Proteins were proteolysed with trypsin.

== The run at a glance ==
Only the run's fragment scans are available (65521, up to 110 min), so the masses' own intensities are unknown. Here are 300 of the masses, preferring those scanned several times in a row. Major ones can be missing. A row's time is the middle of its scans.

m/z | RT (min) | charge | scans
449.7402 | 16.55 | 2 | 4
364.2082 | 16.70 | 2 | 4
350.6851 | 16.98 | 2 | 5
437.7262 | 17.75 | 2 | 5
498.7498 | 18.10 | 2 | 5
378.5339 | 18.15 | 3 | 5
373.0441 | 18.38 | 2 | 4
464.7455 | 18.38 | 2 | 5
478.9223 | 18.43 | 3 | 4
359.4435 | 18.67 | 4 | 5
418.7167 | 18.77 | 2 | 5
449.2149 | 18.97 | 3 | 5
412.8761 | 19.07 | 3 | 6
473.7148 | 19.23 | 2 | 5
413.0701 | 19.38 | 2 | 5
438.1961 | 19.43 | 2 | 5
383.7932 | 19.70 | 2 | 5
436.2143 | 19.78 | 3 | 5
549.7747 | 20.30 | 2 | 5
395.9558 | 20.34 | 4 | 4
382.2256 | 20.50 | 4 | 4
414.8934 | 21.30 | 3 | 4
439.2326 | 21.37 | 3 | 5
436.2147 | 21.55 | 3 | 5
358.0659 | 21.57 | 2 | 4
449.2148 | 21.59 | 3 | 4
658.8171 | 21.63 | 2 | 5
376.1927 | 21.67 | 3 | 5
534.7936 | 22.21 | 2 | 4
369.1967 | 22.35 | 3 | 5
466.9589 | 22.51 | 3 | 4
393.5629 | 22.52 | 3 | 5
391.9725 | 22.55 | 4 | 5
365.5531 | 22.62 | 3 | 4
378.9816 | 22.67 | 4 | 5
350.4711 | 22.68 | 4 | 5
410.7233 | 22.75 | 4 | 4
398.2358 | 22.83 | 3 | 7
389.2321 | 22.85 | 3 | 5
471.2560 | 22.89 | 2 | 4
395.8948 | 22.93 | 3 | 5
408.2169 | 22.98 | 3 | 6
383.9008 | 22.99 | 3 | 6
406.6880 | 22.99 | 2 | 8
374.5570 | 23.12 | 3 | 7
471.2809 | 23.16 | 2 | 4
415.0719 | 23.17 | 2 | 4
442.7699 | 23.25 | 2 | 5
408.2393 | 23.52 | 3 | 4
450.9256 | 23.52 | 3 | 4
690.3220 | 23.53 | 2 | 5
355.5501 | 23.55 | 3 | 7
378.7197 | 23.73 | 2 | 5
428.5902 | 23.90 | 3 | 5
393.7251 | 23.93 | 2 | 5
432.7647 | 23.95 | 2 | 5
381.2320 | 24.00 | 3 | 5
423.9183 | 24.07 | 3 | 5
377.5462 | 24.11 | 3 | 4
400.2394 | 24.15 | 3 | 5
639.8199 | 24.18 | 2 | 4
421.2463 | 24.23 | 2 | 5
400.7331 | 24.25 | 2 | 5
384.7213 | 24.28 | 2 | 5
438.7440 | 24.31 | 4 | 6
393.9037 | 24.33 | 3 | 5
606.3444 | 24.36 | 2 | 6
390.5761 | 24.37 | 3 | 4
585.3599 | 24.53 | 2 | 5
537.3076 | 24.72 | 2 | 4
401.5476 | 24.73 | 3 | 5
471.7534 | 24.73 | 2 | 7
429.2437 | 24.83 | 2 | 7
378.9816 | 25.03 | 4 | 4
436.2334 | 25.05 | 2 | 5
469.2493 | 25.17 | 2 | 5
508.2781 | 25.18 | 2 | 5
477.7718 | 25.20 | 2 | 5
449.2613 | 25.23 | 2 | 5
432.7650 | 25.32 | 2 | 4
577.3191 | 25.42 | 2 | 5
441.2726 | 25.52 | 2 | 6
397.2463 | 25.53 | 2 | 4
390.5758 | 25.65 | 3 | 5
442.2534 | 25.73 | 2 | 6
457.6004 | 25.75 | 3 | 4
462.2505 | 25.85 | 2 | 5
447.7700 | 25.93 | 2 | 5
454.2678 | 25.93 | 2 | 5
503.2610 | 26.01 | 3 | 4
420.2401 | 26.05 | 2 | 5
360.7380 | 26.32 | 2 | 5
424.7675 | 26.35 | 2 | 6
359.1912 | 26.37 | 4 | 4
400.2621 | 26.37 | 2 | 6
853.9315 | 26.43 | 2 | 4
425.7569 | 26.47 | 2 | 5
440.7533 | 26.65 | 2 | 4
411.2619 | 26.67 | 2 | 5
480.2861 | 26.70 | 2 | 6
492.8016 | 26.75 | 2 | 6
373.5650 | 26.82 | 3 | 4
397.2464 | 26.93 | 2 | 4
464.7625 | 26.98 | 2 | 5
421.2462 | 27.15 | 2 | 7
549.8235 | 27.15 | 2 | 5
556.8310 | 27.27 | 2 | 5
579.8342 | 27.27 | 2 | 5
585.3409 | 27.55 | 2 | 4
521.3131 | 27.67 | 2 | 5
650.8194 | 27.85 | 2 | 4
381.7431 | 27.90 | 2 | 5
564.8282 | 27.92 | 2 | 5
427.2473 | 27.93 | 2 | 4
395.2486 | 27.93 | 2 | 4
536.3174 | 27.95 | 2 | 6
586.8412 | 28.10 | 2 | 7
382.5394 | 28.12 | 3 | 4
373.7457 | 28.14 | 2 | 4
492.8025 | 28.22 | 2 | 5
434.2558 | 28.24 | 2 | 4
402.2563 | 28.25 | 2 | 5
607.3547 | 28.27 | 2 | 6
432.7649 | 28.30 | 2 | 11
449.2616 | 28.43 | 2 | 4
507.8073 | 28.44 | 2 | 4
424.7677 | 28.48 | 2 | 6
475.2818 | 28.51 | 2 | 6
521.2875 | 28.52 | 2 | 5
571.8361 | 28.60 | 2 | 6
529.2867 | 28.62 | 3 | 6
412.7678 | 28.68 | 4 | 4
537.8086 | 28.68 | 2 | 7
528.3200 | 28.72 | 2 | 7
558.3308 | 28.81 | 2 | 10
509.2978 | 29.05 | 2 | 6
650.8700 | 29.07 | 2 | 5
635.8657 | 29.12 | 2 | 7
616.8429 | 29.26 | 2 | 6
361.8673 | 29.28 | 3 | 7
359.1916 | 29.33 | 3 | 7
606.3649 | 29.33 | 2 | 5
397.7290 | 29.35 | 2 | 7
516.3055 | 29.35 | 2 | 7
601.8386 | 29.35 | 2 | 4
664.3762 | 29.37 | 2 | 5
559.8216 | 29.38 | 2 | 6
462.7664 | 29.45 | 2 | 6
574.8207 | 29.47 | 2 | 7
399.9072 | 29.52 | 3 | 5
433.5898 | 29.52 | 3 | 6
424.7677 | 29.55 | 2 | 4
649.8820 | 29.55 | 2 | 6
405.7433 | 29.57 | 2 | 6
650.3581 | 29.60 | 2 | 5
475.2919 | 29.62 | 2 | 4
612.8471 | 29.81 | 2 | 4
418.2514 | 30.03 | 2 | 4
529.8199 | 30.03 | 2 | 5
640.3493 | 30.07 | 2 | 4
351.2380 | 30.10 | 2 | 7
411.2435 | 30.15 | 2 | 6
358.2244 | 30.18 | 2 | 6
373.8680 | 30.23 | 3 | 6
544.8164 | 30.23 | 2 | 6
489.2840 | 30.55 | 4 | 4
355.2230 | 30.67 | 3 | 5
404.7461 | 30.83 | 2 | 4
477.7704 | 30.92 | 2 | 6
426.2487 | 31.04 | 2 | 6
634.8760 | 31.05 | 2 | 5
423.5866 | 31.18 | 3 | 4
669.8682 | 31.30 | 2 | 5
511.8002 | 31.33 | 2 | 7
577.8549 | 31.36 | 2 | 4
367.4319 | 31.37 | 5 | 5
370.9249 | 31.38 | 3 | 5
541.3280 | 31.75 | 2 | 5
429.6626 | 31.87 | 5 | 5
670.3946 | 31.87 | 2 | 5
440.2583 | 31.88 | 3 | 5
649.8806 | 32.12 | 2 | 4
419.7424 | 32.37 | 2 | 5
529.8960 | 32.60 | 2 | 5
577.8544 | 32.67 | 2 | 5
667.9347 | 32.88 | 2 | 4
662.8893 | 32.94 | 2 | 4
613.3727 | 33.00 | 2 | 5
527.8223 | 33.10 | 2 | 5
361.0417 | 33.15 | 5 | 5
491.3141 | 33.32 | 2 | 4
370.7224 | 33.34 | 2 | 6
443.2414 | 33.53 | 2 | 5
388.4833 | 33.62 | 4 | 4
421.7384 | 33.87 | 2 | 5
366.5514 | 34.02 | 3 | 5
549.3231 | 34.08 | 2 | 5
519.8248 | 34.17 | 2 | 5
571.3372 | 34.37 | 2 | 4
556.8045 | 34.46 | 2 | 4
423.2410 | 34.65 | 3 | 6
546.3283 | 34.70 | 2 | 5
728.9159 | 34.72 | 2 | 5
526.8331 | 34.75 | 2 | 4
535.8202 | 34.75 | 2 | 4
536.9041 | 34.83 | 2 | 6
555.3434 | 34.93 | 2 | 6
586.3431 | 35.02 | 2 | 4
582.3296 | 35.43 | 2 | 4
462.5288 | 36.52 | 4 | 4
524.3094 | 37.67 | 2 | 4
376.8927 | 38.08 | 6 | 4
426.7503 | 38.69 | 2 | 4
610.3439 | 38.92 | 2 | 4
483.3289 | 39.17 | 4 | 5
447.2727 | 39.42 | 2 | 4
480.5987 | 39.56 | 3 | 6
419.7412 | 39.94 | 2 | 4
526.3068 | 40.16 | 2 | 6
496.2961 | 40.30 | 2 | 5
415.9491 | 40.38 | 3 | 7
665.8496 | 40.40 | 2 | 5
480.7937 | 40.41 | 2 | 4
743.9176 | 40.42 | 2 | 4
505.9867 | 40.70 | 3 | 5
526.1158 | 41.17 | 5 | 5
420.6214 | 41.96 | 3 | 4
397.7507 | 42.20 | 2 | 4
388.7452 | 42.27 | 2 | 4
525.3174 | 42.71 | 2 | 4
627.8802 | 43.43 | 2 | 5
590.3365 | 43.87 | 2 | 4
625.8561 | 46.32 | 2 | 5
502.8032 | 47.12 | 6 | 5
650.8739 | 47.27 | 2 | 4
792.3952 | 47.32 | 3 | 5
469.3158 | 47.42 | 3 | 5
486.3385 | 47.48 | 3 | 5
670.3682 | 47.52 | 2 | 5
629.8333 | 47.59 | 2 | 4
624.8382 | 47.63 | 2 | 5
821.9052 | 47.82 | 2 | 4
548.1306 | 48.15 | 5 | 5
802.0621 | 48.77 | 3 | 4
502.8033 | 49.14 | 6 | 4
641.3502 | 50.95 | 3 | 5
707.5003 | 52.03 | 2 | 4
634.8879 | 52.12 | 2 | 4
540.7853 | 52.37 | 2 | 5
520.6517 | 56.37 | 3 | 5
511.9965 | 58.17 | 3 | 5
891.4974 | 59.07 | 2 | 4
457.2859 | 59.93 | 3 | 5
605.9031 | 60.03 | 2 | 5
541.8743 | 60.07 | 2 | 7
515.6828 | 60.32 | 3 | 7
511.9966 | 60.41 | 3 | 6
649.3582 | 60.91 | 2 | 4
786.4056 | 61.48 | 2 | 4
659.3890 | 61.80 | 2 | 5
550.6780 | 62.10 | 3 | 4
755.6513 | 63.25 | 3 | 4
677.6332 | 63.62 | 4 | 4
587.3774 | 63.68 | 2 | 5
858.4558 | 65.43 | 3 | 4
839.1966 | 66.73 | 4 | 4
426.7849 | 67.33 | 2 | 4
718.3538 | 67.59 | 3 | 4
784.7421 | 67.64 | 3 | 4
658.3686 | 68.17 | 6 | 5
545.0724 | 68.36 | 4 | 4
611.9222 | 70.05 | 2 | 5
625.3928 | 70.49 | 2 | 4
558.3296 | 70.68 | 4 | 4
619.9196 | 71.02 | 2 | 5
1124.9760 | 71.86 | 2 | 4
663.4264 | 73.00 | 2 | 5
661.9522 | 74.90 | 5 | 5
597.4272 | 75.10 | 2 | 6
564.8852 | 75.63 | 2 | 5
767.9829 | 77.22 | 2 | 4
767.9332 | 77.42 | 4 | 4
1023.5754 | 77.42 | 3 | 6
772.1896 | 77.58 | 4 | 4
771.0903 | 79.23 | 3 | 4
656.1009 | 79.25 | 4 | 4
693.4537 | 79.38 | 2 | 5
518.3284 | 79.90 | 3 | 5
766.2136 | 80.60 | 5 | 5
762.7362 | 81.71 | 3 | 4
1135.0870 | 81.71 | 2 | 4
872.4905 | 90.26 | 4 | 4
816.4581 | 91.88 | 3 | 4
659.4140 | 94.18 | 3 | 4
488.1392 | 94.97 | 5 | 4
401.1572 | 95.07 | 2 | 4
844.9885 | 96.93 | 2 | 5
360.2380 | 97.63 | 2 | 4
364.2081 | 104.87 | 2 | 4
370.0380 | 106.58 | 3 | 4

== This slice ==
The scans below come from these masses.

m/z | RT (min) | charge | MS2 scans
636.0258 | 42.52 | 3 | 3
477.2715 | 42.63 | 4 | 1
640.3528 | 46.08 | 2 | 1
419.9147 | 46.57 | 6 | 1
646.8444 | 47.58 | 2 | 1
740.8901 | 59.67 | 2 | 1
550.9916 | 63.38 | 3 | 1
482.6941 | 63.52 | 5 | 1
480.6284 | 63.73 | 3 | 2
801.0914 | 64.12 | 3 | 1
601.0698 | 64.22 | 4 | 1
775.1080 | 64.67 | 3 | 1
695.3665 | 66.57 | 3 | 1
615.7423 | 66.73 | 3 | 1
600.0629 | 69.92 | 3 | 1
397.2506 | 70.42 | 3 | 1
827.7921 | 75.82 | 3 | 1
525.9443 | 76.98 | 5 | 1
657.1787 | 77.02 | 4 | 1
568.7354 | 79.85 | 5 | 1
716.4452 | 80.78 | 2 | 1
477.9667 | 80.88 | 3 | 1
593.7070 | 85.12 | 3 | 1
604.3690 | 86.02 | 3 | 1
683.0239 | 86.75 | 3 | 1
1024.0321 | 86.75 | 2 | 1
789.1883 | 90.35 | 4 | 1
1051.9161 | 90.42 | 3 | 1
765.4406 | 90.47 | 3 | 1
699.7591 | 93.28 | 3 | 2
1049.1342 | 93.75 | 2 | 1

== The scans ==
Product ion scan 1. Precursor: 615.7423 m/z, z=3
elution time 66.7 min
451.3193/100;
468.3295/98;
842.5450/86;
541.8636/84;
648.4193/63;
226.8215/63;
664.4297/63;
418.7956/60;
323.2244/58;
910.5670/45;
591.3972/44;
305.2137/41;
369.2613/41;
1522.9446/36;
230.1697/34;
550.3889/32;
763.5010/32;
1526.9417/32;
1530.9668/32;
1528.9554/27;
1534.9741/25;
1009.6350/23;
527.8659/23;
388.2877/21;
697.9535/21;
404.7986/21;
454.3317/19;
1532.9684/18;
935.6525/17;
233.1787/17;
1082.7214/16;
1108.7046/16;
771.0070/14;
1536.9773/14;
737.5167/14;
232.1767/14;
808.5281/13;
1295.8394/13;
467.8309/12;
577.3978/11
Shortlist:
  (tmtpro)-K(tmtpro)VVFVNVK(tmtpro) [confident]
Peak annotations: 451.3193 -> y1+, 468.3295 -> b3++, 541.8636 -> b4++, 648.4193 -> b6++, 664.4297 -> y3+, 418.7956 -> b2++, 910.5670 -> y5+, 591.3972 -> b5++, 305.2137 -> cleaved tag, 369.2613 -> b1++, 550.3889 -> y2+, 763.5010 -> y4+, 1009.6350 -> y6+, 697.9535 -> b7++, 935.6525 -> b3+, 1082.7214 -> b4+, 1108.7046 -> y7+, 737.5167 -> b1+, 1295.8394 -> b6+

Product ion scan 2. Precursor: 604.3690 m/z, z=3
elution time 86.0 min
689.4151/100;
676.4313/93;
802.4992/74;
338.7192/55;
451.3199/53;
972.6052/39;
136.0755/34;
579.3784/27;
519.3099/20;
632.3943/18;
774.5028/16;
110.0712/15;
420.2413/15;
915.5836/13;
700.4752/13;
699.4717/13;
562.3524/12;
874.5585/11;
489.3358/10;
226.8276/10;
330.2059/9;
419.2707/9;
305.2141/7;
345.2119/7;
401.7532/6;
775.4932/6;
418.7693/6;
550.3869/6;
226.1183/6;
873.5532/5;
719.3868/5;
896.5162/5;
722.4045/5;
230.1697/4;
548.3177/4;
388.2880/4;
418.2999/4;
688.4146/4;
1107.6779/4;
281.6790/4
Shortlist:
  (tmtpro)-DVLGLLGYPQK(tmtpro) [confident]
Peak annotations: 689.4151 -> b4+, 676.4313 -> y3+, 802.4992 -> b5+, 338.7192 -> y3++, 451.3199 -> y1+, 972.6052 -> b7+, 136.0755 -> imm. Y, 579.3784 -> y2+, 519.3099 -> b2+, 632.3943 -> b3+, 774.5028 -> a5+, 420.2413 -> b1+, 915.5836 -> b6+, 562.3524 -> y2-NH3+, 330.2059 -> y3-NH3++, 305.2141 -> cleaved tag, 226.1183 -> internal PQ, 896.5162 -> y5+, 281.6790 -> y2-NH3++

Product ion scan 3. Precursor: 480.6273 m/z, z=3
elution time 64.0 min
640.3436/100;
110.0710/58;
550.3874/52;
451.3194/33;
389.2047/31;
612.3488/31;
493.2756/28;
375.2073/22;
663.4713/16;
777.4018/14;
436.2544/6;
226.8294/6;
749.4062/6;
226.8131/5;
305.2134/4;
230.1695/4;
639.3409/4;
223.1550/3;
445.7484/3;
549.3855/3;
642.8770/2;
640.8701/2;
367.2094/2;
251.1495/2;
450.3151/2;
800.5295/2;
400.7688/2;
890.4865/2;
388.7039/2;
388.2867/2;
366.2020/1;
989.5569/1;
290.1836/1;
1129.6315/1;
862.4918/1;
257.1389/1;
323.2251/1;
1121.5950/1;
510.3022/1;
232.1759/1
Shortlist:
  (tmtpro)-MGFHIVK(tmtpro) [confident]
Peak annotations: 640.3436 -> b3+, 110.0710 -> imm. H, 550.3874 -> y2+, 451.3194 -> y1+, 389.2047 -> b4++, 612.3488 -> a3+, 493.2756 -> b2+, 663.4713 -> y3+, 777.4018 -> b4+, 436.2544 -> b1+, 749.4062 -> a4+, 305.2134 -> cleaved tag, 223.1550 -> internal HI-CO, 445.7484 -> b5++, 251.1495 -> internal HI, 800.5295 -> y4+, 400.7688 -> y4++, 890.4865 -> b5+, 989.5569 -> b6+, 862.4918 -> a5+

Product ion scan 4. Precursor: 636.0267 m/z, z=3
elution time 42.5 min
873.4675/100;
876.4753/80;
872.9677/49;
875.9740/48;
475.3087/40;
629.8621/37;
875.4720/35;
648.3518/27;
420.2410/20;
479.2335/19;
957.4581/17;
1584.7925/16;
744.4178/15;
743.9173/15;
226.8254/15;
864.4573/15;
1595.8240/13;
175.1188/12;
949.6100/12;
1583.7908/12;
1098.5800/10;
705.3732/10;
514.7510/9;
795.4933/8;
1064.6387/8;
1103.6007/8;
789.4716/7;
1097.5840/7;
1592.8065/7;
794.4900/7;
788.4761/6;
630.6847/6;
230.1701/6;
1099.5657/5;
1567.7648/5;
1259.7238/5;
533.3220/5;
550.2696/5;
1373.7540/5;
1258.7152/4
Shortlist:
  (tmtpro)-DIDGHDAASIK(tmtpro)R [confident]
Peak annotations: 475.3087 -> y6++, 629.8621 -> y9++, 648.3518 -> b3+, 420.2410 -> b1+, 479.2335 -> b6++, 957.4581 -> b6+, 744.4178 -> y11++ isotope, 743.9173 -> y11++, 175.1188 -> y1+, 949.6100 -> y6+, 705.3732 -> b4+, 514.7510 -> b7++, 1064.6387 -> y7+, 1259.7238 -> y9+ isotope, 533.3220 -> b2+, 550.2696 -> b8++, 1373.7540 -> y10+, 1258.7152 -> y9+

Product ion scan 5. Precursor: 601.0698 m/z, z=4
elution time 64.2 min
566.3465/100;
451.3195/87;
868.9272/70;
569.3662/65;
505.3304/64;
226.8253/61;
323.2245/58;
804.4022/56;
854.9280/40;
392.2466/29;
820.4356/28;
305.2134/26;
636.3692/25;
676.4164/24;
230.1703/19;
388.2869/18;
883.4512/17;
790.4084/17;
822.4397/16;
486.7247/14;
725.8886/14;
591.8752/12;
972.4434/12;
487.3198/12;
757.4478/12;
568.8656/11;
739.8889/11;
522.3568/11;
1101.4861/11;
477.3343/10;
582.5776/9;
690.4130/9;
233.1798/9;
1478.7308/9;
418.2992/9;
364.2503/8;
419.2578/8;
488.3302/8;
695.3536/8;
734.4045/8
Shortlist:
  (tmtpro)-SIMPEERPSFEEVDK(tmtpro) [confident]
Peak annotations: 566.3465 -> y2+, 451.3195 -> y1+, 868.9272 -> b12++, 505.3304 -> b2+, 804.4022 -> b11++, 392.2466 -> b1+, 305.2134 -> cleaved tag, 636.3692 -> b3+, 883.4512 -> y12++, 487.3198 -> b2-H2O+, 739.8889 -> b10++, 477.3343 -> a2+, 364.2503 -> a1+

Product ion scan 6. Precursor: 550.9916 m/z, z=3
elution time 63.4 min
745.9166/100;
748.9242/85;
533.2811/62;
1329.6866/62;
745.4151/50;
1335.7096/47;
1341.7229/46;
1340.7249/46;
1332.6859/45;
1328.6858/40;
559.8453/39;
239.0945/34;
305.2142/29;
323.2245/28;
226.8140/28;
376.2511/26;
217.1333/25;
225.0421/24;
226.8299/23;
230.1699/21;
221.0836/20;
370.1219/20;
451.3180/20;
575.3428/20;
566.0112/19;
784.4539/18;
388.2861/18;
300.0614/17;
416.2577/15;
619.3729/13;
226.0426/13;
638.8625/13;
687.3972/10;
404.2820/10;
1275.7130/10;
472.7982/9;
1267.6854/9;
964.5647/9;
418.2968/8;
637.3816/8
Shortlist:
  (tmtpro)-AFYK(tmtpro)PFGGR [doubtful]
Peak annotations: 533.2811 -> y5+, 559.8453 -> b4++, 305.2142 -> cleaved tag, 376.2511 -> b1+, 1275.7130 -> y8+

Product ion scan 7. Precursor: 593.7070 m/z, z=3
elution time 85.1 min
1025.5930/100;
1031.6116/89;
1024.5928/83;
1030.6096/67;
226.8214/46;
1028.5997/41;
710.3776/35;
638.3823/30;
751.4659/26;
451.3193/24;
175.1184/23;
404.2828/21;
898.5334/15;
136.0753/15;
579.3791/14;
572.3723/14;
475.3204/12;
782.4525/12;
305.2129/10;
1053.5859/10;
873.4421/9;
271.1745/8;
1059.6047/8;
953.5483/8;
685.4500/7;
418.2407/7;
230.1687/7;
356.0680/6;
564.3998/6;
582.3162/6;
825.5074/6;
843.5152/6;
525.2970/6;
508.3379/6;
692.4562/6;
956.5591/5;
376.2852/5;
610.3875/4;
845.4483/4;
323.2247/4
Shortlist:
  (tmtpro)-VPALGTMLIQK(tmtpro) [fairly confident]
Peak annotations: 451.3193 -> y1+, 404.2828 -> b1+, 579.3791 -> y2+, 572.3723 -> b3+, 305.2129 -> cleaved tag, 685.4500 -> b4+, 825.5074 -> b6-H2O+, 843.5152 -> b6+, 692.4562 -> y3+, 956.5591 -> b7-H2O+, 376.2852 -> a1+

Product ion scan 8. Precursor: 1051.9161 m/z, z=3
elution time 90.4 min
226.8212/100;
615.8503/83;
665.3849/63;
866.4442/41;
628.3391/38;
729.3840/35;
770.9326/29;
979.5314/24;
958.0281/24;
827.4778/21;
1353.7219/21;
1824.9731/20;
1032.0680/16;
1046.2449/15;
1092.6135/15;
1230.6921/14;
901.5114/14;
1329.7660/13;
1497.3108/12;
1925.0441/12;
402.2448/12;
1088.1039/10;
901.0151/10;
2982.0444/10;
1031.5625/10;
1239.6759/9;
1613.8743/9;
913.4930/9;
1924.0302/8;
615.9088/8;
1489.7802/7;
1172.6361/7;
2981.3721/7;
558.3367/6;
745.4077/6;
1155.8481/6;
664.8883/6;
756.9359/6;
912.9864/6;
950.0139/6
Shortlist:
  (tmtpro)-SQK(tmtpro)YDVPNLFNFLLHTPEGGLR [confident]
Peak annotations: 615.8503 -> b5++, 665.3849 -> b6++, 866.4442 -> y8+, 628.3391 -> y6+, 729.3840 -> y7+, 770.9326 -> b8++, 979.5314 -> y9+, 958.0281 -> b11++, 827.4778 -> b9++, 1353.7219 -> y12+, 1824.9731 -> y16+, 1032.0680 -> b12++ isotope, 1046.2449 -> p-NH3+++, 1092.6135 -> y10+, 1230.6921 -> b5+, 901.5114 -> b10++ isotope, 1329.7660 -> b6+, 1925.0441 -> y17+ isotope, 402.2448 -> y4+, 1088.1039 -> b13++, 901.0151 -> b10++, 1031.5625 -> b12++, 1239.6759 -> y11+, 1613.8743 -> y14+, 913.4930 -> y16++ isotope, 1924.0302 -> y17+, 558.3367 -> b4++, 912.9864 -> y16++

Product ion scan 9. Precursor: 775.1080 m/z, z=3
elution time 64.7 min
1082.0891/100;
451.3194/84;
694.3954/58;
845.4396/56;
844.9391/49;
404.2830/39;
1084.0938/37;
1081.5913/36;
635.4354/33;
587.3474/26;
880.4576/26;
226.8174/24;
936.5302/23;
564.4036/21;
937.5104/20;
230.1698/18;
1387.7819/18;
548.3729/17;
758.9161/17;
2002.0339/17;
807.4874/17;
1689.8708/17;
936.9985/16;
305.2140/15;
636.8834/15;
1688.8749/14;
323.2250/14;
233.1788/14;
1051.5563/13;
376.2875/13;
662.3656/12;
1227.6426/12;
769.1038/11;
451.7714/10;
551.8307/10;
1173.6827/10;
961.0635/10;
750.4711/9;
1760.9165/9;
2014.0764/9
Shortlist:
  (tmtpro)-VGGRVESLAVDEGDAIK(tmtpro) [confident]
Peak annotations: 451.3194 -> y1+, 694.3954 -> b11++, 845.4396 -> b14++ isotope, 844.9391 -> b14++, 404.2830 -> b1+, 635.4354 -> y3+, 587.3474 -> b9++, 880.4576 -> b15++, 936.5302 -> y6+, 564.4036 -> y2+, 1387.7819 -> b11+, 758.9161 -> b12++, 807.4874 -> y5+, 1689.8708 -> b14+ isotope, 936.9985 -> b16++, 305.2140 -> cleaved tag, 636.8834 -> b10++, 1688.8749 -> b14+, 1051.5563 -> y7+, 376.2875 -> a1+, 769.1038 -> p-H2O+++, 451.7714 -> b6++, 551.8307 -> b8++, 1173.6827 -> b9+, 750.4711 -> y4+

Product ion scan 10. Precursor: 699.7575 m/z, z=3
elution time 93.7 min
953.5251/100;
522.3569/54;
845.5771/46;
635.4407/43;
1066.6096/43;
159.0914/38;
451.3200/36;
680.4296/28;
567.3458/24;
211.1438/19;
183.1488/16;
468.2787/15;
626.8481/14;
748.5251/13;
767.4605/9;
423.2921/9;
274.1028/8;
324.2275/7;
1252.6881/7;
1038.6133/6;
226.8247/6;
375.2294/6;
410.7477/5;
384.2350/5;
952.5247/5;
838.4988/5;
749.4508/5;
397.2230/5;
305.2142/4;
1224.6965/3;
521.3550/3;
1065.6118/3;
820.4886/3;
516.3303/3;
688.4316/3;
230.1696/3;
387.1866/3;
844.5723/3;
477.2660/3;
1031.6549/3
Shortlist:
  (tmtpro)-YVLSADIWPLLAK(tmtpro) [confident]
Peak annotations: 953.5251 -> b6+, 522.3569 -> y2+, 845.5771 -> y5+, 635.4407 -> y3+, 1066.6096 -> b7+, 159.0914 -> imm. W, 451.3200 -> y1+, 680.4296 -> b3+, 567.3458 -> b2+, 211.1438 -> internal PL, 183.1488 -> internal PL-CO, 468.2787 -> b1+, 748.5251 -> y4+, 767.4605 -> b4+, 423.2921 -> y5++, 274.1028 -> internal SAD, 324.2275 -> internal PLL, 1252.6881 -> b8+, 1038.6133 -> a7+, 838.4988 -> b5+, 749.4508 -> b4-H2O+, 397.2230 -> internal IWP, 305.2142 -> cleaved tag, 1224.6965 -> a8+, 820.4886 -> b5-H2O+, 516.3303 -> y6++, 387.1866 -> internal LSAD, 1031.6549 -> y6+

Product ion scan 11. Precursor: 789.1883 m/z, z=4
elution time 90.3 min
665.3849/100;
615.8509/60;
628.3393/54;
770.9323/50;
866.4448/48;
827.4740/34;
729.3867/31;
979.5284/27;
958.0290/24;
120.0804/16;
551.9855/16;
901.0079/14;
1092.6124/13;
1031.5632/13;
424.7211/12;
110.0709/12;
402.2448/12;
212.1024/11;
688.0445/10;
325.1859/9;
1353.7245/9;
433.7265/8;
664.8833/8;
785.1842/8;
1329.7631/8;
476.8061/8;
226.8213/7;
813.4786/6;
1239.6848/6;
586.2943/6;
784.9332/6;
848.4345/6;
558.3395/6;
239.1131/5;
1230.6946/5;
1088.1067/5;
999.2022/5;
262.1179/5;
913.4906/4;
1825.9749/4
Same neutral mass as scan 8, at another charge and at about the same time. Shared peaks include that scan's y4+, y6+, y7+, y8+, y9+, y10+, y11+ and y12+.
Shortlist:
  (tmtpro)-SQK(tmtpro)YDVPNLFNFLLHTPEGGLR [confident]
Peak annotations: 665.3849 -> b6++, 615.8509 -> b5++, 628.3393 -> y6+, 770.9323 -> b8++, 866.4448 -> y8+, 827.4740 -> b9++, 729.3867 -> y7+, 979.5284 -> y9+, 958.0290 -> b11++, 120.0804 -> imm. F, 901.0079 -> b10++, 1092.6124 -> y10+, 1031.5632 -> b12++, 424.7211 -> y8-H2O++, 110.0709 -> imm. H, 402.2448 -> y4+, 212.1024 -> internal PN, 325.1859 -> internal PNL, 1353.7245 -> y12+, 433.7265 -> y8++, 785.1842 -> p-NH3++++ isotope, 1329.7631 -> b6+, 476.8061 -> b3++, 1239.6848 -> y11+, 586.2943 -> internal PNLFN, 784.9332 -> p-NH3++++, 848.4345 -> y8-H2O+, 558.3395 -> b4++, 239.1131 -> internal HT, 1230.6946 -> b5+, 1088.1067 -> b13++, 262.1179 -> internal FN

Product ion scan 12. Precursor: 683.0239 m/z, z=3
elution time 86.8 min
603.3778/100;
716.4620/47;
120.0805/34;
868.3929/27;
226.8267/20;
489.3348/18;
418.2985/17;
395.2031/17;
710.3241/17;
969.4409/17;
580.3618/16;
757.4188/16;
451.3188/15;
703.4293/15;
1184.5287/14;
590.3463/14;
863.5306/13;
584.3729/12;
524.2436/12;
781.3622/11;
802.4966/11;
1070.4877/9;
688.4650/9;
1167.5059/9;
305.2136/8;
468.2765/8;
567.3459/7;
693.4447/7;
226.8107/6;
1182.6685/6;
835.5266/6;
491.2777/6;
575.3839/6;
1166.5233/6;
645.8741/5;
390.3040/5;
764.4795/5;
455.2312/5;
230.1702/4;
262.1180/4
Shortlist:
  (tmtpro)-LANIFNTTSAWEYGR [confident]
Peak annotations: 603.3778 -> b3+, 716.4620 -> b4+, 120.0805 -> imm. F, 868.3929 -> y7+, 489.3348 -> b2+, 418.2985 -> b1+, 395.2031 -> y3+, 710.3241 -> y5+, 969.4409 -> y8+, 1184.5287 -> y10+, 863.5306 -> b5+, 524.2436 -> y4+, 781.3622 -> y6+, 1070.4877 -> y9+, 688.4650 -> a4+, 1167.5059 -> y10-NH3+, 305.2136 -> cleaved tag, 575.3839 -> a3+, 1166.5233 -> y10-H2O+, 390.3040 -> a1+, 262.1180 -> internal FN

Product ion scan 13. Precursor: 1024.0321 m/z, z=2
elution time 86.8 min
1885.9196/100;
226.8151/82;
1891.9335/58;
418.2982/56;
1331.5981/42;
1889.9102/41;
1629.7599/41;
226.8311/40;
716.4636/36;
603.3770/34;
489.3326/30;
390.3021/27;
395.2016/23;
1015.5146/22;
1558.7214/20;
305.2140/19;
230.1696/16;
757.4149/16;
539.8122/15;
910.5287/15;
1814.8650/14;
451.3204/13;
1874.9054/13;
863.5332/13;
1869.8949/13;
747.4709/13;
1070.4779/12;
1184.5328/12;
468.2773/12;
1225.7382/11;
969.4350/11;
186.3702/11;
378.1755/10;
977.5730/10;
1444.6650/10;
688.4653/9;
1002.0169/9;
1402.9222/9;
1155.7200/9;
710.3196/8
Same neutral mass as scan 12, in a different charge state and at about the same time. Shared peaks include that scan's b3+, b4+, b5+, y3+, y5+, y8+, y9+ and y10+.
Shortlist:
  (tmtpro)-LANIFNTTSAWEYGR [confident]
Peak annotations: 418.2982 -> b1+, 1331.5981 -> y11+, 1629.7599 -> y14+, 716.4636 -> b4+, 603.3770 -> b3+, 489.3326 -> b2+, 390.3021 -> a1+, 395.2016 -> y3+, 1015.5146 -> p-NH3++, 1558.7214 -> y13+, 305.2140 -> cleaved tag, 863.5332 -> b5+, 1070.4779 -> y9+, 1184.5328 -> y10+, 969.4350 -> y8+, 378.1755 -> y3-NH3+, 977.5730 -> b6+, 1444.6650 -> y12+, 688.4653 -> a4+, 710.3196 -> y5+

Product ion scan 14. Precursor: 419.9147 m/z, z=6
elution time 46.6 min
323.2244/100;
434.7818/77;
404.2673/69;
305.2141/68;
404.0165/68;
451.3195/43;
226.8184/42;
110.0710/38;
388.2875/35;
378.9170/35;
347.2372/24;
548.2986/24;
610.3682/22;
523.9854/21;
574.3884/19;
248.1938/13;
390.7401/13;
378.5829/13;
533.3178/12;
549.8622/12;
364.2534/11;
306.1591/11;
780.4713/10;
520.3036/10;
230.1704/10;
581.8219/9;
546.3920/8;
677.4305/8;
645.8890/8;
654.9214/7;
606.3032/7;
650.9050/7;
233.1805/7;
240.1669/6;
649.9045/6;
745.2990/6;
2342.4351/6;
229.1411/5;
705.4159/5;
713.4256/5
Shortlist: no confident match

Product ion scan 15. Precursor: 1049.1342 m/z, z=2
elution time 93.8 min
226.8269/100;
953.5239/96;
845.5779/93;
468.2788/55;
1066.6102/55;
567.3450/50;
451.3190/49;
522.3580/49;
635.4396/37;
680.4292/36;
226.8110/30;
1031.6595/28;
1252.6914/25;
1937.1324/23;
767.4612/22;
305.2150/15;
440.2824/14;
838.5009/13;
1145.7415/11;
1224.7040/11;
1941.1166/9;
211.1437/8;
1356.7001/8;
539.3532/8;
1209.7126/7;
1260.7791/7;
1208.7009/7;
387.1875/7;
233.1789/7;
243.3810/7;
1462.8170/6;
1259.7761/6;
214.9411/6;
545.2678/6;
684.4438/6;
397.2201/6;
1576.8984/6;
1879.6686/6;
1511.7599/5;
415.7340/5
The same neutral mass as scan 10, in a different charge state and at about the same time. Recurring here: that scan's b6+, b7+, b8+, y1+, y2+, y3+, y5+ and y6+.
Shortlist:
  (tmtpro)-YVLSADIWPLLAK(tmtpro) [confident]
Peak annotations: 953.5239 -> b6+, 845.5779 -> y5+, 468.2788 -> b1+, 1066.6102 -> b7+, 567.3450 -> b2+, 451.3190 -> y1+, 522.3580 -> y2+, 635.4396 -> y3+, 680.4292 -> b3+, 1031.6595 -> y6+, 1252.6914 -> b8+, 767.4612 -> b4+, 305.2150 -> cleaved tag, 440.2824 -> a1+, 838.5009 -> b5+, 211.1437 -> internal PL, 539.3532 -> a2+, 1260.7791 -> y8+ isotope, 387.1875 -> internal LSAD, 1462.8170 -> b10+, 1259.7761 -> y8+, 397.2201 -> internal IWP

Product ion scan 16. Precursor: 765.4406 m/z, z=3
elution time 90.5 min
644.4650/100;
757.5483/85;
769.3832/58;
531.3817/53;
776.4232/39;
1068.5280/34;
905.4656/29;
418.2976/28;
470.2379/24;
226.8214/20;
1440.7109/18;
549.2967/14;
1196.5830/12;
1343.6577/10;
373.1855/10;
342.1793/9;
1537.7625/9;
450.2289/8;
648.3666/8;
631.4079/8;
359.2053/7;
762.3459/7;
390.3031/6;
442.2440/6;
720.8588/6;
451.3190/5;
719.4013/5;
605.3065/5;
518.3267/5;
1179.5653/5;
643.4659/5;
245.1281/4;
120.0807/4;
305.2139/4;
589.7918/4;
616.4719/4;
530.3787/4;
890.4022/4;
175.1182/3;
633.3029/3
Shortlist:
  (tmtpro)-LIIIPPFQYEGAVVSSTR [confident]
Peak annotations: 644.4650 -> b3+, 757.5483 -> b4+, 769.3832 -> y14++, 531.3817 -> b2+, 776.4232 -> y8+, 1068.5280 -> y10+, 905.4656 -> y9+, 418.2976 -> b1+, 470.2379 -> internal PPFQ, 1440.7109 -> y13+, 549.2967 -> y5+, 1196.5830 -> y11+, 1343.6577 -> y12+, 373.1855 -> internal PFQ, 342.1793 -> internal PPF, 1537.7625 -> y14+, 450.2289 -> y4+, 648.3666 -> y6+, 762.3459 -> internal PPFQYE, 390.3031 -> a1+, 720.8588 -> y13++, 719.4013 -> y7+, 1179.5653 -> y11-NH3+, 245.1281 -> internal PF, 120.0807 -> imm. F, 305.2139 -> cleaved tag, 589.7918 -> y11-H2O++, 616.4719 -> a3+, 175.1182 -> y1+, 633.3029 -> internal PPFQY

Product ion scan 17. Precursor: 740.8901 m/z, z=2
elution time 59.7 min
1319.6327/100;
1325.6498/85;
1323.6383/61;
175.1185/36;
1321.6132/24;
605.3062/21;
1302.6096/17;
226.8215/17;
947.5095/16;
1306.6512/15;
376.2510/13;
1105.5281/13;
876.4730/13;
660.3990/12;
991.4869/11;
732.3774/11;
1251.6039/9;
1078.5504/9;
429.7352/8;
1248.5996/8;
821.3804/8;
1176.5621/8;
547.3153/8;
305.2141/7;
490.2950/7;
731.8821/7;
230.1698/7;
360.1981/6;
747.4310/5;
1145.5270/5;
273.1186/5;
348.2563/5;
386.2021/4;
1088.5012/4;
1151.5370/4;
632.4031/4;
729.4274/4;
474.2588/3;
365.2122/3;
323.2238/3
Shortlist:
  (tmtpro)-ANGLSEAMLDR [confident]
Peak annotations: 175.1185 -> y1+, 605.3062 -> y5+, 947.5095 -> b7+, 1306.6512 -> b10+, 376.2510 -> b1+, 1105.5281 -> y10+, 876.4730 -> b6+, 660.3990 -> b4+, 991.4869 -> y9+, 732.3774 -> p-NH3++, 1078.5504 -> b8+, 821.3804 -> y7+, 547.3153 -> b3+, 305.2141 -> cleaved tag, 490.2950 -> b2+, 731.8821 -> p-H2O++, 747.4310 -> b5+, 273.1186 -> y2-NH3+, 348.2563 -> a1+, 386.2021 -> y3-NH3+, 1088.5012 -> y10-NH3+, 632.4031 -> a4+, 729.4274 -> b5-H2O+

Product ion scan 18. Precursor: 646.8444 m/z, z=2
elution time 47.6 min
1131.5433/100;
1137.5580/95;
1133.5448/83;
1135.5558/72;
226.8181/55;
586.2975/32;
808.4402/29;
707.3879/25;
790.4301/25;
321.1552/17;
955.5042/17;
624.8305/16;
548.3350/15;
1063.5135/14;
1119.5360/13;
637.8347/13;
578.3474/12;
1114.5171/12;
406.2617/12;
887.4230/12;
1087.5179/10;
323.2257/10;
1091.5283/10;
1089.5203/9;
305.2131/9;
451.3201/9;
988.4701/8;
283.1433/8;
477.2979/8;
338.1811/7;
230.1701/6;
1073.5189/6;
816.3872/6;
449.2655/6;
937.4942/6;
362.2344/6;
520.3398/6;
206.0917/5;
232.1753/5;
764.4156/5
Shortlist:
  (tmtpro)-TATETFYR [confident]
Peak annotations: 586.2975 -> y4+, 808.4402 -> b5+, 707.3879 -> b4+, 790.4301 -> b5-H2O+, 321.1552 -> y2-NH3+, 955.5042 -> b6+, 637.8347 -> p-H2O++, 578.3474 -> b3+, 406.2617 -> b1+, 887.4230 -> y7+, 305.2131 -> cleaved tag, 477.2979 -> b2+, 338.1811 -> y2+, 816.3872 -> y6+, 937.4942 -> b6-H2O+

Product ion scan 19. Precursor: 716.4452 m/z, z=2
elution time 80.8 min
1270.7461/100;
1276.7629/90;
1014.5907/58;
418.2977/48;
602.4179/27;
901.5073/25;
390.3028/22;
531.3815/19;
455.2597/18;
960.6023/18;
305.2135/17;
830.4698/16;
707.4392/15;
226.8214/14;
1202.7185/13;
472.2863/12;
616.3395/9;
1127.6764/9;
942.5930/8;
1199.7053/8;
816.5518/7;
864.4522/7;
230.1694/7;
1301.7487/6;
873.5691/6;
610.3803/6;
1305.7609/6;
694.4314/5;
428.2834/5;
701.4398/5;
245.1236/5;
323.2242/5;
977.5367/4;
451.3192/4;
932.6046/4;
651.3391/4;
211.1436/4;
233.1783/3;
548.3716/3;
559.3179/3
Shortlist:
  (tmtpro)-ILALTGSPLSR [confident]
Peak annotations: 1014.5907 -> y10+, 418.2977 -> b1+, 602.4179 -> b3+, 901.5073 -> y9+, 390.3028 -> a1+, 531.3815 -> b2+, 455.2597 -> y4-NH3+, 960.6023 -> b7+, 305.2135 -> cleaved tag, 830.4698 -> y8+, 707.4392 -> p-H2O++, 472.2863 -> y4+, 616.3395 -> y6+, 942.5930 -> b7-H2O+, 816.5518 -> b5+, 873.5691 -> b6+, 245.1236 -> y2-NH3+, 932.6046 -> a7+, 211.1436 -> internal PL, 559.3179 -> y5+

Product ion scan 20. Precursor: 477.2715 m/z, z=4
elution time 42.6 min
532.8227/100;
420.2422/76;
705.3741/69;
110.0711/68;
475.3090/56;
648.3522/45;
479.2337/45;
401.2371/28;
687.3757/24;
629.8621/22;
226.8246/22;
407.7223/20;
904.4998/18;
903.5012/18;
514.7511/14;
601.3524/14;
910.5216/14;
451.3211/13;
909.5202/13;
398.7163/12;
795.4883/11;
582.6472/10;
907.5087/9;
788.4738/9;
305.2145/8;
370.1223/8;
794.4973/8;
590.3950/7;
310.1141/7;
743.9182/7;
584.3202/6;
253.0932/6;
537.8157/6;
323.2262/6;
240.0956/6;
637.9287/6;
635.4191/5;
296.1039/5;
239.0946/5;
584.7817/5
The same neutral mass as scan 4, at another charge and at about the same time. The peaks in common include that scan's b1+, b3+, b4+, b6++, b7++, y6++, y9++ and y11++.
Shortlist:
  (tmtpro)-DIDGHDAASIK(tmtpro)R [confident]
Peak annotations: 532.8227 -> y7++, 420.2422 -> b1+, 705.3741 -> b4+, 110.0711 -> imm. H, 475.3090 -> y6++, 648.3522 -> b3+, 479.2337 -> b6++, 401.2371 -> y8+++, 687.3757 -> y10++, 629.8621 -> y9++, 514.7511 -> b7++, 601.3524 -> y8++, 305.2145 -> cleaved tag, 590.3950 -> y2-NH3+, 310.1141 -> internal DGH, 743.9182 -> y11++, 253.0932 -> internal HD, 584.7817 -> b9-H2O++

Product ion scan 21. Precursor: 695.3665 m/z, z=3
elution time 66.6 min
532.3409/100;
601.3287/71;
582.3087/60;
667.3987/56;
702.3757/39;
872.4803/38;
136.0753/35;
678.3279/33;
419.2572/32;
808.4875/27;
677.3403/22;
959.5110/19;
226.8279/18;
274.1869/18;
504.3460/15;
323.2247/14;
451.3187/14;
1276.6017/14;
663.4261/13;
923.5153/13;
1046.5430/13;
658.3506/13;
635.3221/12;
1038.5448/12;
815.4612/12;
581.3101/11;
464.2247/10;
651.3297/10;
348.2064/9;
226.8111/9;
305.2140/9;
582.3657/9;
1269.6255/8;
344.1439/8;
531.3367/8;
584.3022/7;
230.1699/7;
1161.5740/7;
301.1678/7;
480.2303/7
Shortlist:
  (tmtpro)-NIYIDDSSGLTPTEVR [confident]
Peak annotations: 532.3409 -> b2+, 601.3287 -> y5+, 702.3757 -> y6+, 872.4803 -> y8+, 136.0753 -> imm. Y, 419.2572 -> b1+, 808.4875 -> b4+, 959.5110 -> y9+, 274.1869 -> y2+, 504.3460 -> a2+, 1276.6017 -> y12+, 923.5153 -> b5+, 1046.5430 -> y10+, 1038.5448 -> b6+, 815.4612 -> y7+, 305.2140 -> cleaved tag, 1269.6255 -> b9+, 344.1439 -> internal IDD, 584.3022 -> y5-NH3+, 1161.5740 -> y11+, 301.1678 -> y5++

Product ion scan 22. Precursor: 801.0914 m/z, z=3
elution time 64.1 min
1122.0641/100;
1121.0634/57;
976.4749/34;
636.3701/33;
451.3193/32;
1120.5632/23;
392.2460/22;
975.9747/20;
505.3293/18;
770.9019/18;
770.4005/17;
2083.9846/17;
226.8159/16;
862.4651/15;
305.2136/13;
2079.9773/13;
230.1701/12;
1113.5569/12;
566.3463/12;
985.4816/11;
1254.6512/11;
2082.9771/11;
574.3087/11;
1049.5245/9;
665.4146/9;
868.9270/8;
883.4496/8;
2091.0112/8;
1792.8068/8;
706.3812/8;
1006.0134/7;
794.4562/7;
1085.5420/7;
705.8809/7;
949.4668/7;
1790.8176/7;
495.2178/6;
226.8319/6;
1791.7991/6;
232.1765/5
Same neutral mass as scan 5, at another charge and at about the same time. Shared peaks include scan 5's b1+, b2+, b3+, b12++, y1+, y2+ and y12++.
Shortlist:
  (tmtpro)-SIMPEERPSFEEVDK(tmtpro) [confident]
Peak annotations: 976.4749 -> b14++ isotope, 636.3701 -> b3+, 451.3193 -> y1+, 392.2460 -> b1+, 975.9747 -> b14++, 505.3293 -> b2+, 770.9019 -> y10++ isotope, 770.4005 -> y10++, 862.4651 -> b5+, 305.2136 -> cleaved tag, 566.3463 -> y2+, 1254.6512 -> y8+, 574.3087 -> b7++, 665.4146 -> y3+, 868.9270 -> b12++, 883.4496 -> y12++, 706.3812 -> y9++ isotope, 794.4562 -> y4+, 705.8809 -> y9++

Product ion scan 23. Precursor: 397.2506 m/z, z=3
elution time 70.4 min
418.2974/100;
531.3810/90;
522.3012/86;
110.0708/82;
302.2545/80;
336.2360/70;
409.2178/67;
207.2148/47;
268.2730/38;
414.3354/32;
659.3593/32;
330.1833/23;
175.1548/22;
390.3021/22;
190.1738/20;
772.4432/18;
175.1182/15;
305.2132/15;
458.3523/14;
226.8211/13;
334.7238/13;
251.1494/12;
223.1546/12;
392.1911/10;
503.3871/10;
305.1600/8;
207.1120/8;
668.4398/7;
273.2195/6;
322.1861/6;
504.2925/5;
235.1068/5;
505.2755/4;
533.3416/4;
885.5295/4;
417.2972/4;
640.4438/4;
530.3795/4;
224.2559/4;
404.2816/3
Shortlist:
  (tmtpro)-LLHISFR [confident]
Peak annotations: 418.2974 -> b1+, 531.3810 -> b2+, 522.3012 -> y4+, 110.0708 -> imm. H, 409.2178 -> y3+, 659.3593 -> y5+, 330.1833 -> y5++, 390.3021 -> a1+, 772.4432 -> y6+, 175.1182 -> y1+, 305.2132 -> cleaved tag, 334.7238 -> b3++, 251.1494 -> internal LH, 223.1546 -> internal LH-CO, 392.1911 -> y3-NH3+, 503.3871 -> a2+, 305.1600 -> y2-NH3+, 207.1120 -> internal SF-CO, 668.4398 -> b3+, 322.1861 -> y2+, 504.2925 -> y4-H2O+, 235.1068 -> internal SF, 505.2755 -> y4-NH3+, 640.4438 -> a3+

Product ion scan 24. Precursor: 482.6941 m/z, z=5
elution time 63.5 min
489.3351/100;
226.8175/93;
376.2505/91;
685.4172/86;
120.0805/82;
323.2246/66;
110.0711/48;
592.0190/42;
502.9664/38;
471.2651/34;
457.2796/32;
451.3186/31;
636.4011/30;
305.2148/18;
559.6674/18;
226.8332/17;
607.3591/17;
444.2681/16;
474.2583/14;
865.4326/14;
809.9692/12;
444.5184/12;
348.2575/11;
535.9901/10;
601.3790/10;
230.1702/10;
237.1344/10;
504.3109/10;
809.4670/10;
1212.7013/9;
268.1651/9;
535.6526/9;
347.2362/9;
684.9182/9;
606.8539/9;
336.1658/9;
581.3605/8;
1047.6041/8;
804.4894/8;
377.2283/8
Shortlist: no peptide assigned

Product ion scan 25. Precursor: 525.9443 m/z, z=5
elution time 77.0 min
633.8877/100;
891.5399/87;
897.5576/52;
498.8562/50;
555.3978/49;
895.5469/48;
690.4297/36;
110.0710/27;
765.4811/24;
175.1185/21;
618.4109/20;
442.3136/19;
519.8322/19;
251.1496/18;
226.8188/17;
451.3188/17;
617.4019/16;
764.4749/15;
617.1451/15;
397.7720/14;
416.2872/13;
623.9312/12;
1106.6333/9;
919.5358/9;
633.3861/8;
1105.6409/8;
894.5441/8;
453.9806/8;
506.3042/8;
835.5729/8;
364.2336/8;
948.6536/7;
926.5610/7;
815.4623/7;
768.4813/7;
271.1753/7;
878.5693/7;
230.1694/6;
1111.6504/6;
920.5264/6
Shortlist:
  (tmtpro)-K(tmtpro)GPFIDLHLLK(tmtpro)K(tmtpro) [confident]
Peak annotations: 633.8877 -> b6++, 498.8562 -> y3++, 555.3978 -> y4++, 690.4297 -> b7++, 110.0710 -> imm. H, 442.3136 -> y2++, 519.8322 -> b4++, 251.1496 -> internal LH, 451.3188 -> y1+, 397.7720 -> b2++, 416.2872 -> y5+++, 623.9312 -> y5++, 453.9806 -> y6+++, 506.3042 -> b8+++, 364.2336 -> internal LHL

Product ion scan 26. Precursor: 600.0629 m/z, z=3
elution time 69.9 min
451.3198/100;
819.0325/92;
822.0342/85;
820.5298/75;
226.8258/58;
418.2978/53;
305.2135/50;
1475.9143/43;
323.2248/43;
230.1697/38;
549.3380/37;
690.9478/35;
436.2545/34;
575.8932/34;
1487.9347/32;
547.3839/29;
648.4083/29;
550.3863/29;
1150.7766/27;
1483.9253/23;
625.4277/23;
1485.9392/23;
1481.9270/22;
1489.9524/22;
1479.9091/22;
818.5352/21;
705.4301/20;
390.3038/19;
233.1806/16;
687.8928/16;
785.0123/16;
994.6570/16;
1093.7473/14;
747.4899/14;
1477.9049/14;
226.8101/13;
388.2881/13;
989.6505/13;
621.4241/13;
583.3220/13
Shortlist:
  (tmtpro)-LMVGPLK(tmtpro)K(tmtpro) [confident]
Peak annotations: 451.3198 -> y1+, 418.2978 -> b1+, 305.2135 -> cleaved tag, 549.3380 -> b2+, 690.9478 -> y7++, 575.8932 -> y5++, 547.3839 -> y4++, 648.4083 -> b3+, 1150.7766 -> y5+, 625.4277 -> y6++, 705.4301 -> b4+, 390.3038 -> a1+

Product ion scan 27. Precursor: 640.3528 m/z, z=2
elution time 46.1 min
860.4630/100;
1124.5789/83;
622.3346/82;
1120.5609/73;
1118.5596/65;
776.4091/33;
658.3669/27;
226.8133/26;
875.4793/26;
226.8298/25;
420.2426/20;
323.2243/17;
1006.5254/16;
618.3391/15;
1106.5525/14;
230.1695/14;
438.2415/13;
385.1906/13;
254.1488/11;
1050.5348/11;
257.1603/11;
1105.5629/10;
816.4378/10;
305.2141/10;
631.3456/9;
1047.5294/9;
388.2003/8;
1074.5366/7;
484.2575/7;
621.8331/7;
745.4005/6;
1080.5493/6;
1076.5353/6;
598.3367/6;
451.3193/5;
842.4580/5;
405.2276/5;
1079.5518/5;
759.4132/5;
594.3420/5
Shortlist:
  (tmtpro)-DTTPGVMVR [confident]
Peak annotations: 860.4630 -> y8+, 622.3346 -> b3+, 776.4091 -> b5+, 658.3669 -> y6+, 875.4793 -> b6+, 420.2426 -> b1+, 1006.5254 -> b7+, 385.1906 -> internal PGVM, 254.1488 -> internal PGV, 257.1603 -> y2-NH3+, 305.2141 -> cleaved tag, 631.3456 -> p-H2O++, 388.2003 -> y3-NH3+, 484.2575 -> internal PGVMV, 842.4580 -> y8-H2O+, 405.2276 -> y3+, 759.4132 -> y7+, 594.3420 -> a3+

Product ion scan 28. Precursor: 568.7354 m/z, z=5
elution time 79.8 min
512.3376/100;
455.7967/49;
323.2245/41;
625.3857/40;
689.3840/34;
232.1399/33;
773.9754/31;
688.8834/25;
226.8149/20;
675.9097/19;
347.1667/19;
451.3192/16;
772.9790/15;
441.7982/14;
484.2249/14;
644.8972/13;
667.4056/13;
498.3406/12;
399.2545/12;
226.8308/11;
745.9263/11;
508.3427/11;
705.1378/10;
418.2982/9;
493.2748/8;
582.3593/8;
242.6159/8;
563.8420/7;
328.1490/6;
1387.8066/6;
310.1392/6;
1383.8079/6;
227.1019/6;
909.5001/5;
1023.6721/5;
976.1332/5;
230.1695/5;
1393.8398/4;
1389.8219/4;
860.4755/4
Shortlist: no reliable match

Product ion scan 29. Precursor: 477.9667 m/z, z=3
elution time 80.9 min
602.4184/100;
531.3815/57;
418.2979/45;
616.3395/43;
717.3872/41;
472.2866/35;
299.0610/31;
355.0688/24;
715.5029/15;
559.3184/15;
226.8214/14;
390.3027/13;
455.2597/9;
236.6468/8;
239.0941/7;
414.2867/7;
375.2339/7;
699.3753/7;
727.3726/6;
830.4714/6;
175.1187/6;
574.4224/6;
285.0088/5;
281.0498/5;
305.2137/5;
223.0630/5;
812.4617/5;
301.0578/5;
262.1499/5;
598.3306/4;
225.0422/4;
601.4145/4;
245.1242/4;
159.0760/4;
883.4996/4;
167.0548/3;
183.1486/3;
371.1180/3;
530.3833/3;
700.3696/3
The same neutral mass as scan 19, at another charge and at about the same time. The peaks in common include scan 19's b1+, b2+, b3+, y4+, y5+, y6+ and y8+.
Shortlist:
  (tmtpro)-ILALTGSPLSR [confident]
Peak annotations: 602.4184 -> b3+, 531.3815 -> b2+, 418.2979 -> b1+, 616.3395 -> y6+, 717.3872 -> y7+, 472.2866 -> y4+, 715.5029 -> b4+, 559.3184 -> y5+, 390.3027 -> a1+, 455.2597 -> y4-NH3+, 236.6468 -> y4++, 375.2339 -> y3+, 699.3753 -> y7-H2O+, 830.4714 -> y8+, 175.1187 -> y1+, 574.4224 -> a3+, 305.2137 -> cleaved tag, 812.4617 -> y8-H2O+, 262.1499 -> y2+, 598.3306 -> y6-H2O+, 245.1242 -> y2-NH3+, 159.0760 -> internal TG, 883.4996 -> y9-H2O+

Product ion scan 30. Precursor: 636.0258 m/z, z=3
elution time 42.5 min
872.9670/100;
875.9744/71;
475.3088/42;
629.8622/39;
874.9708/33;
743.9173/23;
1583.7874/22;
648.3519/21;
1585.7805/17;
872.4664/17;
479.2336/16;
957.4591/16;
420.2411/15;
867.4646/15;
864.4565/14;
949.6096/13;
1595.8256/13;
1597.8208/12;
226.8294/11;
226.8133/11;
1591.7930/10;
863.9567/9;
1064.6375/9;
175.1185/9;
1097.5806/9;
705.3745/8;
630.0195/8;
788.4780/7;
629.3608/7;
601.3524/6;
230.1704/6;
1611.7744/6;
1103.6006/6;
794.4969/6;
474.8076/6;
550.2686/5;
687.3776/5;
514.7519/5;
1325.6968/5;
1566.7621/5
Same neutral mass as scan 20, at another charge and at about the same time. Recurring here: that scan's b4+, b6++, b7++, y6++, y8++, y9++, y10++ and y11++.
Shortlist:
  (tmtpro)-DIDGHDAASIK(tmtpro)R [confident]
Peak annotations: 475.3088 -> y6++, 629.8622 -> y9++, 743.9173 -> y11++, 648.3519 -> b3+, 479.2336 -> b6++, 957.4591 -> b6+, 420.2411 -> b1+, 949.6096 -> y6+, 1064.6375 -> y7+, 175.1185 -> y1+, 705.3745 -> b4+, 630.0195 -> p-H2O+++, 601.3524 -> y8++, 550.2686 -> b8++, 687.3776 -> y10++, 514.7519 -> b7++

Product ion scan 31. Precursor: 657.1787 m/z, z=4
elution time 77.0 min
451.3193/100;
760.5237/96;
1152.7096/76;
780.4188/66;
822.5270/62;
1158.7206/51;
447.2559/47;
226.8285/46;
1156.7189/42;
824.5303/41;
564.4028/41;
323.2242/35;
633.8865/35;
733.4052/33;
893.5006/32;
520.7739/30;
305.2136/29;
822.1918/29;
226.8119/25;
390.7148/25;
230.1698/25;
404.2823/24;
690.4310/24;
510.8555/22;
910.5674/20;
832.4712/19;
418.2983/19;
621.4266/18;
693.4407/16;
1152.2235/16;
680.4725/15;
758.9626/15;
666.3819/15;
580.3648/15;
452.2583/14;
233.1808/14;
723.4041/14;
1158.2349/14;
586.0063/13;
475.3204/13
The same neutral mass as scan 25, in a different charge state and at about the same time. Shared peaks include scan 25's b6++, b7++ and y1+.
Shortlist:
  (tmtpro)-K(tmtpro)GPFIDLHLLK(tmtpro)K(tmtpro) [fairly confident]
Peak annotations: 451.3193 -> y1+, 633.8865 -> b6++, 305.2136 -> cleaved tag, 690.4310 -> b7++, 680.4725 -> y6++, 758.9626 -> b8++

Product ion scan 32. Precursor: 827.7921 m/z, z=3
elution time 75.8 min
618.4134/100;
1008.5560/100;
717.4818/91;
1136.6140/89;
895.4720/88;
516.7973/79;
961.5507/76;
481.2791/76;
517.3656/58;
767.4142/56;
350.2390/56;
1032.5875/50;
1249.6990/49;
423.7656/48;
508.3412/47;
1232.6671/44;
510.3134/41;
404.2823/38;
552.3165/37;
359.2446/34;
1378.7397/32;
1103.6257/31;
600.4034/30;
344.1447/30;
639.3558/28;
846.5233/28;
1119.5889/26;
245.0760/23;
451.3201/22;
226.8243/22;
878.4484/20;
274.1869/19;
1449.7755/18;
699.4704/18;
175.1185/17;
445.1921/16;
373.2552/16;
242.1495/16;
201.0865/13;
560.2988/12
Shortlist:
  (tmtpro)-VITVEDAAELQLQQEHVVR [confident]
Peak annotations: 618.4134 -> b3+, 1008.5560 -> y8+, 717.4818 -> b4+, 1136.6140 -> y9+, 895.4720 -> y7+, 961.5507 -> b6+, 517.3656 -> b2+, 767.4142 -> y6+, 1032.5875 -> b7+, 1249.6990 -> y10+, 1232.6671 -> b9+, 510.3134 -> y4+, 404.2823 -> b1+, 1378.7397 -> y11+, 1103.6257 -> b8+, 600.4034 -> b3-H2O+, 344.1447 -> internal VED, 639.3558 -> y5+, 846.5233 -> b5+, 1119.5889 -> y9-NH3+, 245.0760 -> internal ED, 878.4484 -> y7-NH3+, 274.1869 -> y2+, 1449.7755 -> y12+, 699.4704 -> b4-H2O+, 175.1185 -> y1+, 445.1921 -> internal TVED, 373.2552 -> y3+, 242.1495 -> internal LQ, 201.0865 -> internal AE, 560.2988 -> y9-NH3++

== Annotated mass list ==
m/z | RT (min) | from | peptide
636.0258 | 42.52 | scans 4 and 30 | (tmtpro)-DIDGHDAASIK(tmtpro)R
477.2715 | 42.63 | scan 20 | (tmtpro)-DIDGHDAASIK(tmtpro)R
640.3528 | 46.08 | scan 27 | (tmtpro)-DTTPGVMVR
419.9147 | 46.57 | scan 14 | unlabelled
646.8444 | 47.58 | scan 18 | (tmtpro)-TATETFYR
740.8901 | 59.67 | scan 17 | (tmtpro)-ANGLSEAMLDR
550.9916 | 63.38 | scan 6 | (tmtpro)-AFYK(tmtpro)PFGGR (only a guess)
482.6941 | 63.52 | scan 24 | unlabelled
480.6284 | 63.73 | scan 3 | (tmtpro)-MGFHIVK(tmtpro)
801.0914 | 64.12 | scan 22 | (tmtpro)-SIMPEERPSFEEVDK(tmtpro)
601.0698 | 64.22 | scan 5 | (tmtpro)-SIMPEERPSFEEVDK(tmtpro)
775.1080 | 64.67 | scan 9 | (tmtpro)-VGGRVESLAVDEGDAIK(tmtpro)
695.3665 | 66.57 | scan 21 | (tmtpro)-NIYIDDSSGLTPTEVR
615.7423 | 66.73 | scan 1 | (tmtpro)-K(tmtpro)VVFVNVK(tmtpro)
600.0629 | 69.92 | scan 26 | (tmtpro)-LMVGPLK(tmtpro)K(tmtpro)
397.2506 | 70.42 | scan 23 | (tmtpro)-LLHISFR
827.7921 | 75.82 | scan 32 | (tmtpro)-VITVEDAAELQLQQEHVVR
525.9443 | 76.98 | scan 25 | (tmtpro)-K(tmtpro)GPFIDLHLLK(tmtpro)K(tmtpro)
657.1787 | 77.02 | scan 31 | (tmtpro)-K(tmtpro)GPFIDLHLLK(tmtpro)K(tmtpro)
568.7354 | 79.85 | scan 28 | unlabelled
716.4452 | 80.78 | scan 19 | (tmtpro)-ILALTGSPLSR
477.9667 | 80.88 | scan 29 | (tmtpro)-ILALTGSPLSR
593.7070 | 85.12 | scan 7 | (tmtpro)-VPALGTMLIQK(tmtpro)
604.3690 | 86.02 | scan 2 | (tmtpro)-DVLGLLGYPQK(tmtpro)
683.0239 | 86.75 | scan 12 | (tmtpro)-LANIFNTTSAWEYGR
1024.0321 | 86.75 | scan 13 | (tmtpro)-LANIFNTTSAWEYGR
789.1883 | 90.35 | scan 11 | (tmtpro)-SQK(tmtpro)YDVPNLFNFLLHTPEGGLR
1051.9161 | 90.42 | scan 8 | (tmtpro)-SQK(tmtpro)YDVPNLFNFLLHTPEGGLR
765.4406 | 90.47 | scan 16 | (tmtpro)-LIIIPPFQYEGAVVSSTR
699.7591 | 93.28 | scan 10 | (tmtpro)-YVLSADIWPLLAK(tmtpro)
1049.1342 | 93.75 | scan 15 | (tmtpro)-YVLSADIWPLLAK(tmtpro)